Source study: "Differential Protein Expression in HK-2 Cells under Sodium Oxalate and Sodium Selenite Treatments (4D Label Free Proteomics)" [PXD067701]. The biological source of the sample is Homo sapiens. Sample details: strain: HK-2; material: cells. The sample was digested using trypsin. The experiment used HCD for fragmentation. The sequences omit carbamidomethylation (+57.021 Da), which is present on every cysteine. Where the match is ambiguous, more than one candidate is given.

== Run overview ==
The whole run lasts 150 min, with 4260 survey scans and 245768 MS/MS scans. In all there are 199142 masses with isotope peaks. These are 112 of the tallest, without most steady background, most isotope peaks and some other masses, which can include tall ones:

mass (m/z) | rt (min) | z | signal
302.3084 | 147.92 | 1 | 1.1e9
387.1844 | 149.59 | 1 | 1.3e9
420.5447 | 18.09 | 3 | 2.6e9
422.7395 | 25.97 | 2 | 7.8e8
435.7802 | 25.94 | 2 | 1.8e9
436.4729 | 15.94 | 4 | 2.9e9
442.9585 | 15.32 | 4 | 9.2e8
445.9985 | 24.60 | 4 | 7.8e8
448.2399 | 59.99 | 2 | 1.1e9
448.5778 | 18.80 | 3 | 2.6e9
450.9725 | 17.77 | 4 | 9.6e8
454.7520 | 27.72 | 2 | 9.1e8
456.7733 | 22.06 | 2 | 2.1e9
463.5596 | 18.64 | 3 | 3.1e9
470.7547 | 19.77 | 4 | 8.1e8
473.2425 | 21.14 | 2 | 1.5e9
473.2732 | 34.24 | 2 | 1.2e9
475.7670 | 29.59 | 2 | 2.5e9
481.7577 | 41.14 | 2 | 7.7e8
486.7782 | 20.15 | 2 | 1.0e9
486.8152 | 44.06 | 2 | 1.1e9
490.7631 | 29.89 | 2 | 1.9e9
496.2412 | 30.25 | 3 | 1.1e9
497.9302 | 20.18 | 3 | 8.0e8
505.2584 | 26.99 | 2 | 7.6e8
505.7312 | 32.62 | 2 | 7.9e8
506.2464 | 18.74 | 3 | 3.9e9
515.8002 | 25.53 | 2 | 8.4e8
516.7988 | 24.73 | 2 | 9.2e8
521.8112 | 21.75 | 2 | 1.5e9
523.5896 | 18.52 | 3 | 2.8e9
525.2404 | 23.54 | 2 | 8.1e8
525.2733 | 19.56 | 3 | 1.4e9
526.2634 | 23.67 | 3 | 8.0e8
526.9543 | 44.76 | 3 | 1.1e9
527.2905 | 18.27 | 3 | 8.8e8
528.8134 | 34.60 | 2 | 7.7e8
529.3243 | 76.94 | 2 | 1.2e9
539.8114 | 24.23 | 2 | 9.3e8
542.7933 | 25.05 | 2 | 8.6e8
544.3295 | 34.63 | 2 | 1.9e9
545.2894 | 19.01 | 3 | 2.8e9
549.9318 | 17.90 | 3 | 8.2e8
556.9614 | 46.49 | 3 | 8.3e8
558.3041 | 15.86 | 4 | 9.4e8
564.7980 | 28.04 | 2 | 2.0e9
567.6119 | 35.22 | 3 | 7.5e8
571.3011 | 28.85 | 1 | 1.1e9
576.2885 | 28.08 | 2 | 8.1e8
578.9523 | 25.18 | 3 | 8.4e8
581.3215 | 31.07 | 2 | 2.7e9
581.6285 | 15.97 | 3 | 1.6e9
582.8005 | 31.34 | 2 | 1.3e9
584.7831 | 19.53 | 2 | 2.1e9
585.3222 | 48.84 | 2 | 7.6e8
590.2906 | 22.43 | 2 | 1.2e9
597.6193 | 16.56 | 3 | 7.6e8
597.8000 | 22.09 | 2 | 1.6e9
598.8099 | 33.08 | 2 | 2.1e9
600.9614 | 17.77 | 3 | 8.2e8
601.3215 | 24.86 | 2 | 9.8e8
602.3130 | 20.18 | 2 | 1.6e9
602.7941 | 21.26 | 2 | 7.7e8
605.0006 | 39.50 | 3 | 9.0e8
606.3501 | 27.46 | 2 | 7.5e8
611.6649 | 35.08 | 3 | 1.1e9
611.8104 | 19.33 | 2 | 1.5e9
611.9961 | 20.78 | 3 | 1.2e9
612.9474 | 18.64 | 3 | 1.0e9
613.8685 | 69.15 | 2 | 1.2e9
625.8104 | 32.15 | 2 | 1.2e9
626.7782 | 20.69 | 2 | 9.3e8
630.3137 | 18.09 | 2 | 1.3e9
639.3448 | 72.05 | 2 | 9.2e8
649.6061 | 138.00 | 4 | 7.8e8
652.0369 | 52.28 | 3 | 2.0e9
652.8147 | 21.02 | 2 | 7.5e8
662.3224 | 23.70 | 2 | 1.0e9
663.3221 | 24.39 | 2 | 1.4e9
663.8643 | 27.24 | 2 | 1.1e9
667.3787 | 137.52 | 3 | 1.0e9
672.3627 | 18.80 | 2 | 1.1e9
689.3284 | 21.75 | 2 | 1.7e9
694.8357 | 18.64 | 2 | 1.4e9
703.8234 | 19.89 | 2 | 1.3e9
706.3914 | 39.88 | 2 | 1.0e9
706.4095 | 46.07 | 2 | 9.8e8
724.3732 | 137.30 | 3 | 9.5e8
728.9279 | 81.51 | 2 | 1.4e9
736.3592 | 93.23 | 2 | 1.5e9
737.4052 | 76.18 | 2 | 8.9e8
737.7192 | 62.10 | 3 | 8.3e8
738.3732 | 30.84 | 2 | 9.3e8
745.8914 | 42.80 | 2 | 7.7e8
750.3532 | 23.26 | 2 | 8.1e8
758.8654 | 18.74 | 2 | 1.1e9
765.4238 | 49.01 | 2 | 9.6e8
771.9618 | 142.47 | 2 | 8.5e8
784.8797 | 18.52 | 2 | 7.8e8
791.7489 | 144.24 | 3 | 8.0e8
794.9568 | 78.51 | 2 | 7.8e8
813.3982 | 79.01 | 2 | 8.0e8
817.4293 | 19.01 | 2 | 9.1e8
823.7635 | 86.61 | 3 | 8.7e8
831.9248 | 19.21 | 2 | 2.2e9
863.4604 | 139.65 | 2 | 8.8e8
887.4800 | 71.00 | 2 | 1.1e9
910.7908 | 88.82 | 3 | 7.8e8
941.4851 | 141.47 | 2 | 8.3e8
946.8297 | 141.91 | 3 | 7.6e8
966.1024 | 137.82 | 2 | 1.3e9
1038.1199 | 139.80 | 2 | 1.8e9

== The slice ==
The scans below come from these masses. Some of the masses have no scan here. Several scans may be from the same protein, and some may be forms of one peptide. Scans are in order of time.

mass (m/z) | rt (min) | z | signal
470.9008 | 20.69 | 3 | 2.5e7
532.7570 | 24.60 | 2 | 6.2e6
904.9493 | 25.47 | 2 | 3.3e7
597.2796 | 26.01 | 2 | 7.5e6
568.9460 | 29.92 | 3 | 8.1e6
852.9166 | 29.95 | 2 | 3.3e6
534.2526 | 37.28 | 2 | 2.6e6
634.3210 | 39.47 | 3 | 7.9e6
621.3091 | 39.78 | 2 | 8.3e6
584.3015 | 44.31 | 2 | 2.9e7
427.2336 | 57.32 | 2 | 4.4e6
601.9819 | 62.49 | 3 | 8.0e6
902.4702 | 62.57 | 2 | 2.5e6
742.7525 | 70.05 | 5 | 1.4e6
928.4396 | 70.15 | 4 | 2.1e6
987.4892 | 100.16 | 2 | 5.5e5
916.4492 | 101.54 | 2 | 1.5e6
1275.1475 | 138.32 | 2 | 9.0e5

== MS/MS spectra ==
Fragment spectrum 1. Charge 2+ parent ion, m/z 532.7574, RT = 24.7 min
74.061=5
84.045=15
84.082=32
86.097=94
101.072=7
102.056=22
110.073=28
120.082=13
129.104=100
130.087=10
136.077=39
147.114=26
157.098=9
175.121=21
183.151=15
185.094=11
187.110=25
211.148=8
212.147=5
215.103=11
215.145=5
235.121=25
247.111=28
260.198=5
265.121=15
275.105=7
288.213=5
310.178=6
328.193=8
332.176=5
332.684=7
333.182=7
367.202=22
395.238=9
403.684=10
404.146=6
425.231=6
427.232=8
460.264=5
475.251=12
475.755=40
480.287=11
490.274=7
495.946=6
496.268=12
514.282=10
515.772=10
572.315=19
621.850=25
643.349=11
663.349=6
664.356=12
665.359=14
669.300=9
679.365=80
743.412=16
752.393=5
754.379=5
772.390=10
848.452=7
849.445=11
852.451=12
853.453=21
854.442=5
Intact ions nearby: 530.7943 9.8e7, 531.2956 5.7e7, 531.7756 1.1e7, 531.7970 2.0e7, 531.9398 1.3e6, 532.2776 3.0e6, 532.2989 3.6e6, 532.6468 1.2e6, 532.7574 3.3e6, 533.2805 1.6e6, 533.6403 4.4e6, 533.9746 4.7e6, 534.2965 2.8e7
Proposed peptide: EYEYLGYK
Estimated probability: 0.98
Source protein: Prolyl 3-hydroxylase 2 (P3H2, Q8IVL5)
What each peak is:
129.104  y1-18
86.097  imm L/I
136.077  imm Y
84.082  imm K-17
147.114  y1
102.056  a1
367.202  y3
265.121  a2
84.045  imm E-18
480.287  y4
643.349  y5
130.087  y1-17
772.390  y6
275.105  b2-18
404.146  b3-18
310.178  y2
754.379  y6-18

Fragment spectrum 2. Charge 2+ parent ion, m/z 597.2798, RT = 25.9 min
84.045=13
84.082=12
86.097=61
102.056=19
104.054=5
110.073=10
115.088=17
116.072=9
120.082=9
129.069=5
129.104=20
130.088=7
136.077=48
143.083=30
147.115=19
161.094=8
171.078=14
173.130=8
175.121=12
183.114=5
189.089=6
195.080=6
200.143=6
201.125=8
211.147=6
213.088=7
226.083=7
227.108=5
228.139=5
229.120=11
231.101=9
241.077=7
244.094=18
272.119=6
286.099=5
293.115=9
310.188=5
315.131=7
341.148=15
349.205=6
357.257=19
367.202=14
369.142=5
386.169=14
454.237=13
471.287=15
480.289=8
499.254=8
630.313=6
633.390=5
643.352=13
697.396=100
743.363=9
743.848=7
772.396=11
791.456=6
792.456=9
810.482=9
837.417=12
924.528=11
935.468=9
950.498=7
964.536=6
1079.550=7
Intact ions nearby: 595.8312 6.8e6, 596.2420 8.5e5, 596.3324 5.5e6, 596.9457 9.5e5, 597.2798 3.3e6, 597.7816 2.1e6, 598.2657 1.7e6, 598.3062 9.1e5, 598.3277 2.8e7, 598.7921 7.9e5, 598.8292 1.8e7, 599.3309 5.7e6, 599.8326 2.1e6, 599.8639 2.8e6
Against scan 1, this peptide measures about 129.04 Da heavier. The peaks in common include that scan's y1, y3, y4, y5 and y6.
Proposed peptide: EEYEYLGYK
Estimated probability: 0.95
Source protein: Prolyl 3-hydroxylase 2 (P3H2, Q8IVL5)
What each peak is:
86.097  imm L/I
136.077  imm Y
129.104  y1-18
147.115  y1
102.056  a1
367.202  y3
643.352  y5
84.045  imm E-18
84.082  imm K-17
772.396  y6
231.101  a2
935.468  y7
480.289  y4
130.088  y1-17

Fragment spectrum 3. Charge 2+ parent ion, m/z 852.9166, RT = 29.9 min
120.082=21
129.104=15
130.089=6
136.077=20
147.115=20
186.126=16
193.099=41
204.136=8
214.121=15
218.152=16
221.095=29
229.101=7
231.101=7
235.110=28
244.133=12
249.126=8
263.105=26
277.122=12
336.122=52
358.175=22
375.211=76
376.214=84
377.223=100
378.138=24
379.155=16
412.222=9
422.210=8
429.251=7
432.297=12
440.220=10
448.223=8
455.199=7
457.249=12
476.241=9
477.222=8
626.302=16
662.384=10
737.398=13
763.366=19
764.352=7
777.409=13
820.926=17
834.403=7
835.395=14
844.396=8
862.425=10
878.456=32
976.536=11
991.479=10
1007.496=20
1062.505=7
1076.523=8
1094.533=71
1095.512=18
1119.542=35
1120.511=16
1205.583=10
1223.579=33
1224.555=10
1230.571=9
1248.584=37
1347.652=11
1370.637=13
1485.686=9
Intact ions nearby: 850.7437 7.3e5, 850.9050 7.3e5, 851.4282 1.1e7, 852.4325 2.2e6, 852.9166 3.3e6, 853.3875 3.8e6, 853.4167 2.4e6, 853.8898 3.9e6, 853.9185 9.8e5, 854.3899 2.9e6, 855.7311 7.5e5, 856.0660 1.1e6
Proposed peptide: SGVNVEGAEVHGFSMGK
Estimated probability: 0.99
Source protein: Prolyl 3-hydroxylase 2 (P3H2, Q8IVL5)
What each peak is:
1248.584  y12
1119.542  y11
358.175  b4
120.082  imm F
147.115  y1
763.366  y7
186.126  y2-18
626.302  y6
129.104  y1-18
1370.637  b14
244.133  b3
457.249  b5
1347.652  y13
440.220  b5-17
991.479  y9
862.425  y8
1230.571  y12-18
422.210  y4
844.396  parent-17^2
204.136  y2
1062.505  y10
429.251  a5
130.089  y1-17

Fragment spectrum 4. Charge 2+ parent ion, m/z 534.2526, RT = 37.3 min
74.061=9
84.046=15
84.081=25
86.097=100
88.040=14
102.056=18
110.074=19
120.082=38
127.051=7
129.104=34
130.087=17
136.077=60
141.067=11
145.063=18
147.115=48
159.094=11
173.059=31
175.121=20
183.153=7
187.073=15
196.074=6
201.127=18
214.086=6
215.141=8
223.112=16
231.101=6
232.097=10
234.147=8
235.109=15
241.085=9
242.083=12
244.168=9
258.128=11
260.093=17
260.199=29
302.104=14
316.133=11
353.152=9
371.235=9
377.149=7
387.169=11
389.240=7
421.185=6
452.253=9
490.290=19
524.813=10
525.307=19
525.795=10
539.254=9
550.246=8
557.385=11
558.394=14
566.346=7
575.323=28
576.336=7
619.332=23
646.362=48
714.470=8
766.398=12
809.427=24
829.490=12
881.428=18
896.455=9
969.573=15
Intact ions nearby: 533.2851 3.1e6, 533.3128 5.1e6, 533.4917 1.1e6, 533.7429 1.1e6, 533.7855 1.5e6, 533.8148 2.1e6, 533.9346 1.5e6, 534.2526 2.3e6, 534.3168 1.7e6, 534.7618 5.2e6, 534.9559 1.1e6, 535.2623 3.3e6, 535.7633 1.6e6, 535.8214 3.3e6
Proposed peptide: ADDFEMAIR
Estimated probability: 0.80
Source protein: Prolyl 3-hydroxylase 2 (P3H2, Q8IVL5), if the peptide is right
What each peak is:
86.097  imm L/I
120.082  imm F
619.332  y5
175.121  y1
490.290  y4
102.056  imm E
881.428  y7
84.046  imm E-18
187.073  b2
88.040  imm D
302.104  b3
766.398  y6

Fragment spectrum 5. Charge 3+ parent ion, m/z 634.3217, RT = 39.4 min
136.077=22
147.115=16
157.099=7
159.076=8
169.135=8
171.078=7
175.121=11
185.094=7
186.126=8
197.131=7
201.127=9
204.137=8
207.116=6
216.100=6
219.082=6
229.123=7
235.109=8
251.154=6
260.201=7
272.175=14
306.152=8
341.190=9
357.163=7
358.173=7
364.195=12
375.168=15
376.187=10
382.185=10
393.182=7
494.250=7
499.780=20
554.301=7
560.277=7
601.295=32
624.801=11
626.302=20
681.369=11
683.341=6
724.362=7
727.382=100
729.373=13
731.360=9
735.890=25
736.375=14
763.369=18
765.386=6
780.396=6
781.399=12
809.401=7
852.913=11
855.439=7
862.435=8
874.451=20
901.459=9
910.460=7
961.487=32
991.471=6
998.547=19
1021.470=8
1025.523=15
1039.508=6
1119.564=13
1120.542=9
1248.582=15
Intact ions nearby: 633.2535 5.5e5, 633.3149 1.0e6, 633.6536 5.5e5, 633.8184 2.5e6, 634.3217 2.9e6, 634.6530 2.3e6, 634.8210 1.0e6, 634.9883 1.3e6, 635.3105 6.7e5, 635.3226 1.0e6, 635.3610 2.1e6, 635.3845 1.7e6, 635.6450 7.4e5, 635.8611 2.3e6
Compared with scan 3, the neutral mass is about 196.12 Da heavier. Shared peaks include that scan's y1, y2, y6, y7, y8, y9 and y12. Shifted by that mass: that scan's b4 to 554.301 (b6 here).
Proposed peptide: VPSGVNVEGAEVHGFSMGK
Estimated probability: 0.99
Source protein: Prolyl 3-hydroxylase 2 (P3H2, Q8IVL5)
What each peak is:
601.295  y18^3
626.302  y6
763.369  y7
147.115  y1
1248.582  y12
624.801  y12^2
852.913  y17^2
382.185  y7^2
341.190  b4
731.360  b15-18^2
186.126  y2-18
169.135  a2
204.137  y2
862.435  y8
560.277  y11^2
554.301  b6
197.131  b2
910.460  b10
809.401  y16^2
991.471  y9
1039.508  b11
765.386  b8-17

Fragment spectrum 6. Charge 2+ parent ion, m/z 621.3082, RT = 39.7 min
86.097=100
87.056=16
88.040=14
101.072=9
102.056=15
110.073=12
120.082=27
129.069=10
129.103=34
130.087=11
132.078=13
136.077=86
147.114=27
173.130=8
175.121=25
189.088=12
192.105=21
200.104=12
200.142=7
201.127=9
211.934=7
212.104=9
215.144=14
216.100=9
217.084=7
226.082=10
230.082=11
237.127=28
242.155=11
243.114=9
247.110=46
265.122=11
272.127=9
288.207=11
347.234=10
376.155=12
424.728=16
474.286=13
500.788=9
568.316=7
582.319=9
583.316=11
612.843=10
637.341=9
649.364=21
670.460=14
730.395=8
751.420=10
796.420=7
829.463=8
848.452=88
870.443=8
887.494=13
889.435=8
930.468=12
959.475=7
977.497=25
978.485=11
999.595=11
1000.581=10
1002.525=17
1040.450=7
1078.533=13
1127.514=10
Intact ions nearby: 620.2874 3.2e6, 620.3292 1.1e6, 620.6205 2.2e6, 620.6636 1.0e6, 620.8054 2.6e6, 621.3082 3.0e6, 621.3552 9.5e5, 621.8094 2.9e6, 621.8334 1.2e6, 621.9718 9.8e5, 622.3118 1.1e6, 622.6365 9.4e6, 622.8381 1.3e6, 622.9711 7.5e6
Proposed peptide: YTEPNYWIR
Estimated probability: 0.99
Source protein: Prolyl 3-hydroxylase 2 (P3H2, Q8IVL5)
What each peak is:
86.097  imm L/I
848.452  y6
136.077  imm Y
247.110  b2-18
237.127  a2
977.497  y7
175.121  y1
87.056  imm N
424.728  y6^2
102.056  imm E
474.286  y3
1078.533  y8
376.155  b3-18
265.122  b2
288.207  y2
212.104  int. PN
637.341  y4
959.475  y7-18

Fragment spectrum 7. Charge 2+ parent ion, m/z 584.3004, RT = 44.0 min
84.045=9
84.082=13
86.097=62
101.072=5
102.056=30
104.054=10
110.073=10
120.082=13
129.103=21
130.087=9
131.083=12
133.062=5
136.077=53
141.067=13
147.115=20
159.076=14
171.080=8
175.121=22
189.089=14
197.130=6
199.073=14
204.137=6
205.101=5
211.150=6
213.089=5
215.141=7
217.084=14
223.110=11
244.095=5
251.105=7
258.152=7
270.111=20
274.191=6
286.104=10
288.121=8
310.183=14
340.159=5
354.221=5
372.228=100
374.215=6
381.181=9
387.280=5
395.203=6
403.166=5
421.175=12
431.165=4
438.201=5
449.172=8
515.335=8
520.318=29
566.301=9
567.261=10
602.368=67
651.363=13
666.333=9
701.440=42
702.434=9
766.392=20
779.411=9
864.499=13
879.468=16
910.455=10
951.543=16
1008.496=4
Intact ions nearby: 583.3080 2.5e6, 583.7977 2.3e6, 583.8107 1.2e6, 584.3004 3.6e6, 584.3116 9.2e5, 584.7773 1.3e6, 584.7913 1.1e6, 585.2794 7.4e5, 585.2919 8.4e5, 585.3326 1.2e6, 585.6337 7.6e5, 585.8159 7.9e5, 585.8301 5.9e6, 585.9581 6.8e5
Proposed peptide: SGIMLVGDGYR
Estimated probability: 0.80
Lower-ranked matches: SAEIYPIMDK picked at isotope +1 (prob. 0.05)
Source protein: Prolyl 3-hydroxylase 2 (P3H2, Q8IVL5), if the peptide is right
What each peak is for the first candidate:
86.097  imm L/I
136.077  imm Y
175.121  y1
567.261  y5
910.455  y8
104.054  imm M
666.333  y6
779.411  y7
258.152  b3
395.203  y3

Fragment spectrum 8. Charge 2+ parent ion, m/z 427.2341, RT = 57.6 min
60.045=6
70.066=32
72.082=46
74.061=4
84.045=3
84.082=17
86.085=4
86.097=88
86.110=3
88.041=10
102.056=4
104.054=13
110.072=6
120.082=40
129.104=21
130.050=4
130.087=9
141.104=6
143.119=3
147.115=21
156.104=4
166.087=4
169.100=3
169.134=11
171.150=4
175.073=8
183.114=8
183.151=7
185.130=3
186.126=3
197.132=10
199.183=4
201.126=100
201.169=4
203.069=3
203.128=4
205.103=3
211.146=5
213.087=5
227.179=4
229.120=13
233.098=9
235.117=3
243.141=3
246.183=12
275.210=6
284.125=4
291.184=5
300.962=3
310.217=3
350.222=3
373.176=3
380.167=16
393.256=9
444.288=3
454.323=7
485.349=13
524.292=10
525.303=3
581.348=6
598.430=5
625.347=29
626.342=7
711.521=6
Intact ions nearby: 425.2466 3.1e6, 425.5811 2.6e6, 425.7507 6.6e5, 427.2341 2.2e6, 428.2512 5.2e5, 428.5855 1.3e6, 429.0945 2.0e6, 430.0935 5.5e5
Proposed peptide: DLTMFVK
Estimated probability: 0.95
Source protein: Prolyl 3-hydroxylase 2 (P3H2, Q8IVL5)
What each peak is:
201.126  a2
86.097  imm L/I
72.082  imm V
120.082  imm F
625.347  y5
129.104  y1-18
147.115  y1
84.082  imm K-17
380.167  int. TMF
229.120  b2
104.054  imm M
246.183  y2
88.041  a1
524.292  y4
393.256  y3
233.098  int. TM
130.087  y1-17
74.061  imm T
205.103  int. TM-28

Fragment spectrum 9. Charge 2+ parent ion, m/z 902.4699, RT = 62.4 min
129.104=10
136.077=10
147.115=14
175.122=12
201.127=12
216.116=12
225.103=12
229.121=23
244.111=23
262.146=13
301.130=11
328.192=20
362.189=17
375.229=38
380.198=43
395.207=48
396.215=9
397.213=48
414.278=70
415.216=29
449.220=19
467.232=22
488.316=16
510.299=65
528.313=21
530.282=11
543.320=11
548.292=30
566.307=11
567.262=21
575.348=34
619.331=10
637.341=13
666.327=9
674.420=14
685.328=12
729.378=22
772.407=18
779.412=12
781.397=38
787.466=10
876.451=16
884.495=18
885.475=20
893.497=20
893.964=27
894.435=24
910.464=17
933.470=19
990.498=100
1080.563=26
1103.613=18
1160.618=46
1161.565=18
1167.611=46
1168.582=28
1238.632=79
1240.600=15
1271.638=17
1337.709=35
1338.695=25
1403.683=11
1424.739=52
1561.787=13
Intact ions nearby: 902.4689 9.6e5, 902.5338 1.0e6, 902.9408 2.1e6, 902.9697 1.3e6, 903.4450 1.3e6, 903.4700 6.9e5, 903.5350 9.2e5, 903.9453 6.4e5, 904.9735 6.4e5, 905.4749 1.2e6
Proposed peptide: ELHSVASGIMLVGDGYR
Estimated probability: 0.99
Source protein: Prolyl 3-hydroxylase 2 (P3H2, Q8IVL5)
What each peak is:
1238.632  y12
1424.739  y14
395.207  y3
1167.611  y11
380.198  b3
781.397  b8
1337.709  y13
548.292  b5-18
893.964  parent-17^2
1080.563  y10
467.232  b4
567.262  y5
449.220  b4-18
772.407  y15-18^2
362.189  b3-18
910.464  y8
876.451  b9-18
1561.787  y15
637.341  b6
779.412  y7
175.122  y1
566.307  b5
619.331  b12^2
136.077  imm Y
666.327  y6

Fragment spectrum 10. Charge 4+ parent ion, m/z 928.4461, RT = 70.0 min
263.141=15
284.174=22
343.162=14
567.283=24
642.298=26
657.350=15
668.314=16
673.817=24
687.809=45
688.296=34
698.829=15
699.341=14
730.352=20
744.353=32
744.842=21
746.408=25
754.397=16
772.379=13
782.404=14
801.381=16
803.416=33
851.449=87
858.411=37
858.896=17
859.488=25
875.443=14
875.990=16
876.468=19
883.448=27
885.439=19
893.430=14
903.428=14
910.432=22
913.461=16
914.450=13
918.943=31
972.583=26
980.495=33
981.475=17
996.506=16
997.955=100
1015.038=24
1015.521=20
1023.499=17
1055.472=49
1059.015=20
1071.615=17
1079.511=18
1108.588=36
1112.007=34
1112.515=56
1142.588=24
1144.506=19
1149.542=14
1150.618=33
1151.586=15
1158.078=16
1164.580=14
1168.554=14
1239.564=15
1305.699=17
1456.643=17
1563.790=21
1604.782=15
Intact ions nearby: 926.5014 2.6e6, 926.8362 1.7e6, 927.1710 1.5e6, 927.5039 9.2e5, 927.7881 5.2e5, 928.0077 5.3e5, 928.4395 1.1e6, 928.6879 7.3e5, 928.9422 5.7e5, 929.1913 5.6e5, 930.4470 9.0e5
Proposed peptide: NDLSHPIHADNCLLDPEANECWKEPPAYTFR picked at isotope +1
Estimated probability: 0.60
Lower-ranked matches: NDLSHPIHADN[Deamidated]CLLDPEANECWKEPPAYTFR (prob. 0.25)
Source protein: Prolyl 3-hydroxylase 2 (P3H2, Q8IVL5)
What each peak is for the first candidate:
997.955  y16^2
851.449  y7
1112.515  y18^2 M+1
1055.472  y17^2
687.809  b12^2
858.411  b15^2
1108.588  y9
1112.007  y18^2
980.495  y8
744.353  b13^2
754.397  y6
657.350  y5
1239.564  y20-18^2
1168.554  y19^2
343.162  b3
914.450  b8

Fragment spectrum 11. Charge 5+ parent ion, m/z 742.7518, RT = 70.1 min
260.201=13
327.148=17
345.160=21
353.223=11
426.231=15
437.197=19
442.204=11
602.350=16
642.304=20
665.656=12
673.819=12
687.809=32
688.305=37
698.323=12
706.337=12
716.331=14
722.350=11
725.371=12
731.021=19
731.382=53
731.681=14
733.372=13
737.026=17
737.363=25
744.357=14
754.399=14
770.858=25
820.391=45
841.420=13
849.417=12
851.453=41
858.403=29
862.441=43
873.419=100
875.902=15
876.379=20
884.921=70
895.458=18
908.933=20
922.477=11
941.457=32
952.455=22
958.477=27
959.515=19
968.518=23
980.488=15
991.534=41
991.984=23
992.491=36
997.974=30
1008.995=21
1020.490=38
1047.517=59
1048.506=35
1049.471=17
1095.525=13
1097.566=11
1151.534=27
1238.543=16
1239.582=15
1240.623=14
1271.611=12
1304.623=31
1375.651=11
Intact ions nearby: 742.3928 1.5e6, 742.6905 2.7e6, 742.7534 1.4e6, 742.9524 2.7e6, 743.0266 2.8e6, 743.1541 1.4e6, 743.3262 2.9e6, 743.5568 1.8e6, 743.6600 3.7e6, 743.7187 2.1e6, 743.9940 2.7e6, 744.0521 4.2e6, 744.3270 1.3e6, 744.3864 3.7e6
Proposed peptide: NDLSHPIHADNCLLDPEANECWKEPPAYTFR
Estimated probability: 0.60
Source protein: Prolyl 3-hydroxylase 2 (P3H2, Q8IVL5), if the peptide is right
What each peak is:
884.921  y14^2
851.453  y7
688.305  b12^2 M+1
1048.506  y26^3
687.809  b12^2
997.974  y16^2
858.403  b15^2
737.363  y6-17
426.231  y7^2
980.488  y8
1239.582  y20-18^2
754.399  y6
744.357  b13^2
665.656  y16^3

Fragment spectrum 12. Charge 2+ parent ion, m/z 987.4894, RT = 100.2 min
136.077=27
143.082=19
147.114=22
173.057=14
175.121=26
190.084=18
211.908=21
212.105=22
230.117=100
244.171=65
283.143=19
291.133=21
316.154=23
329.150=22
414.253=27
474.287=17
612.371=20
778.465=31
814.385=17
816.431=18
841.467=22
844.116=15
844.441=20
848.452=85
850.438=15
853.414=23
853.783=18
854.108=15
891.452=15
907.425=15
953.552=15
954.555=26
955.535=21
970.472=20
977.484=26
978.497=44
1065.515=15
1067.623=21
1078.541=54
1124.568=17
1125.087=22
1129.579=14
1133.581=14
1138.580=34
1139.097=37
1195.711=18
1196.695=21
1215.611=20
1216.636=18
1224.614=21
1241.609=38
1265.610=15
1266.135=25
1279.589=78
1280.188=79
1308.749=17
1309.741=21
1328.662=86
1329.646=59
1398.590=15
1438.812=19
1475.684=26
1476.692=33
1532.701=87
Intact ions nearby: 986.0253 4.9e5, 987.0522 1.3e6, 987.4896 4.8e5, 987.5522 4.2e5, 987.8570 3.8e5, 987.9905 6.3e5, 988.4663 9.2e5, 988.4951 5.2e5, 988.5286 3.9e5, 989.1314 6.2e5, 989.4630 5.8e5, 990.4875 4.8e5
Against scan 6, this peptide measures about 732.36 Da heavier. Shared peaks include scan 6's y1, y3, y6, y7 and y8.
Proposed peptide: AAEGLGFSYTEPNYWIR
Estimated probability: 0.99
Source protein: Prolyl 3-hydroxylase 2 (P3H2, Q8IVL5)
What each peak is:
1532.701  y12
1328.662  y10
848.452  y6
1078.541  y8
1241.609  y9
1476.692  y11 M+1
136.077  imm Y
175.121  y1
977.484  y7
1475.684  y11
329.150  b4
143.082  b2
474.287  y3
907.425  y15-18^2

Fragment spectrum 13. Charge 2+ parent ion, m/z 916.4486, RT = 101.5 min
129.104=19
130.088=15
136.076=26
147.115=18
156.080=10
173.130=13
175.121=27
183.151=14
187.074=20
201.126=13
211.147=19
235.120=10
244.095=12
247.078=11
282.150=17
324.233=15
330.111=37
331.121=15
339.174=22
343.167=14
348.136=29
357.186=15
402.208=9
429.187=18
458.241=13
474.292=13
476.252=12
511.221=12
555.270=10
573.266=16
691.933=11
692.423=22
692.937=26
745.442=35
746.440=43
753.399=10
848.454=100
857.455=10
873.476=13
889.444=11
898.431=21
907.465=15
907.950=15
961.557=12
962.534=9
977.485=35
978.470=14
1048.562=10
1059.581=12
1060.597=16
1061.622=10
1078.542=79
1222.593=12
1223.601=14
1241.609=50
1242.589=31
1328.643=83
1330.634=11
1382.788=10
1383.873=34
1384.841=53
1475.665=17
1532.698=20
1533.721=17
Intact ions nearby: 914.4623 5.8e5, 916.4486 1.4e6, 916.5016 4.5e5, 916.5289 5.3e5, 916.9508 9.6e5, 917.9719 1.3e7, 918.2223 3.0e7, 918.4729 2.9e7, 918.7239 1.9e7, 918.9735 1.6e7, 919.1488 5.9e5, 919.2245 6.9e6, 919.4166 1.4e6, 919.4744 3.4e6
Against scan 12, this peptide measures about 142.08 Da lighter. The peaks in common include that scan's y1, y3, y6, y8, y9 and y10. Shifted by that mass: scan 12's b4 to 187.074 (b2 here).
Proposed peptide: EGLGFSYTEPNYWIR
Estimated probability: 0.99
Source protein: Prolyl 3-hydroxylase 2 (P3H2, Q8IVL5)
What each peak is:
848.454  y6
1328.643  y10
1078.542  y8
1241.609  y9
175.121  y1
136.076  imm Y
339.174  b4-18
187.074  b2
282.150  b3-18
1223.601  y9-18
474.292  y3

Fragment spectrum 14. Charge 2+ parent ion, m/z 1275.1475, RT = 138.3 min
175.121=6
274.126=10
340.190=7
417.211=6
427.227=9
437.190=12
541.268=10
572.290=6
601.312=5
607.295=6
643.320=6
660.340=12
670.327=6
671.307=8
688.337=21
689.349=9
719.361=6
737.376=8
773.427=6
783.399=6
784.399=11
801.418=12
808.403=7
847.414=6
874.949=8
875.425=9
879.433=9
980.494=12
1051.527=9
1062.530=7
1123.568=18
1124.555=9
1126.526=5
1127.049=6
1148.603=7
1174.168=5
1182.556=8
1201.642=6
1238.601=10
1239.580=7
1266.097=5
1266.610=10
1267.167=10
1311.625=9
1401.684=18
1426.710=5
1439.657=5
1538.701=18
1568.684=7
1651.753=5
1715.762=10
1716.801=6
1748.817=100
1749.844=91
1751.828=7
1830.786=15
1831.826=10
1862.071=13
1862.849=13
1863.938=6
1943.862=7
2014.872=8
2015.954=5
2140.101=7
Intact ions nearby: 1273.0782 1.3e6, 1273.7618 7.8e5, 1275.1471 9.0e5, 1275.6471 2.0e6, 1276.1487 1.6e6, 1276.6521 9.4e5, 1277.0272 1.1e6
Proposed peptide: SPIENFLPLHYDYLQFAYYR
Estimated probability: 0.99
Source protein: Prolyl 3-hydroxylase 2 (P3H2, Q8IVL5)
What each peak is:
688.337  b6
1401.684  y10
1538.701  y11
1123.568  y8
660.340  a6
980.494  b16-18^2
801.418  b7
784.399  b7-17
1266.610  parent-17^2
541.268  b5
1238.601  y9
427.227  b4
671.307  b6-17
874.949  y13^2
1148.603  b10
340.190  int. PIE
783.399  b7-18
175.121  y1
670.327  b6-18
572.290  y4
847.414  y6
773.427  a7
719.361  y5
1426.710  b12

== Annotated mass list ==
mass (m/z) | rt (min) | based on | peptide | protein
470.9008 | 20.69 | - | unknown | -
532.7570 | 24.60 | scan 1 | EYEYLGYK | P3H2
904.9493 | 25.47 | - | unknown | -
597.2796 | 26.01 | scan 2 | EEYEYLGYK | P3H2
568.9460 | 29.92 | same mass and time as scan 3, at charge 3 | SGVNVEGAEVHGFSMGK | P3H2
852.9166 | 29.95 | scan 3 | SGVNVEGAEVHGFSMGK | P3H2
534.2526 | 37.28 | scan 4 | ADDFEMAIR (uncertain) | P3H2, if the peptide is right
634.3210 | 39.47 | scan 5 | VPSGVNVEGAEVHGFSMGK | P3H2
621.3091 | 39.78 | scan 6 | YTEPNYWIR | P3H2
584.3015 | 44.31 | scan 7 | SGIMLVGDGYR (uncertain) | P3H2, if the peptide is right
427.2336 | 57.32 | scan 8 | DLTMFVK | P3H2
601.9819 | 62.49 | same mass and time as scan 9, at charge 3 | ELHSVASGIMLVGDGYR | P3H2
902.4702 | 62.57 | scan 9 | ELHSVASGIMLVGDGYR | P3H2
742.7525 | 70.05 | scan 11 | NDLSHPIHADNCLLDPEANECWKEPPAYTFR (uncertain) | P3H2, if the peptide is right
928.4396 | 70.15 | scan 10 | NDLSHPIHADNCLLDPEANECWKEPPAYTFR picked at isotope +1 (uncertain) | P3H2
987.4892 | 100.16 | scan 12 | AAEGLGFSYTEPNYWIR | P3H2
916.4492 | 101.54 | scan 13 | EGLGFSYTEPNYWIR | P3H2
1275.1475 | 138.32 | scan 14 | SPIENFLPLHYDYLQFAYYR | P3H2

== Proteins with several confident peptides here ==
- Scans 1, 2, 3, 5, 6, 8, 9, 10, 12, 13 and 14: 11 peptides of Prolyl 3-hydroxylase 2 (P3H2, Q8IVL5). These scans cover residues 258-266, 299-318, 367-373, 385-401, 411-429, 478-494 and 573-603 of its 708 residues. Scans 4, 7 and 11 may belong here too.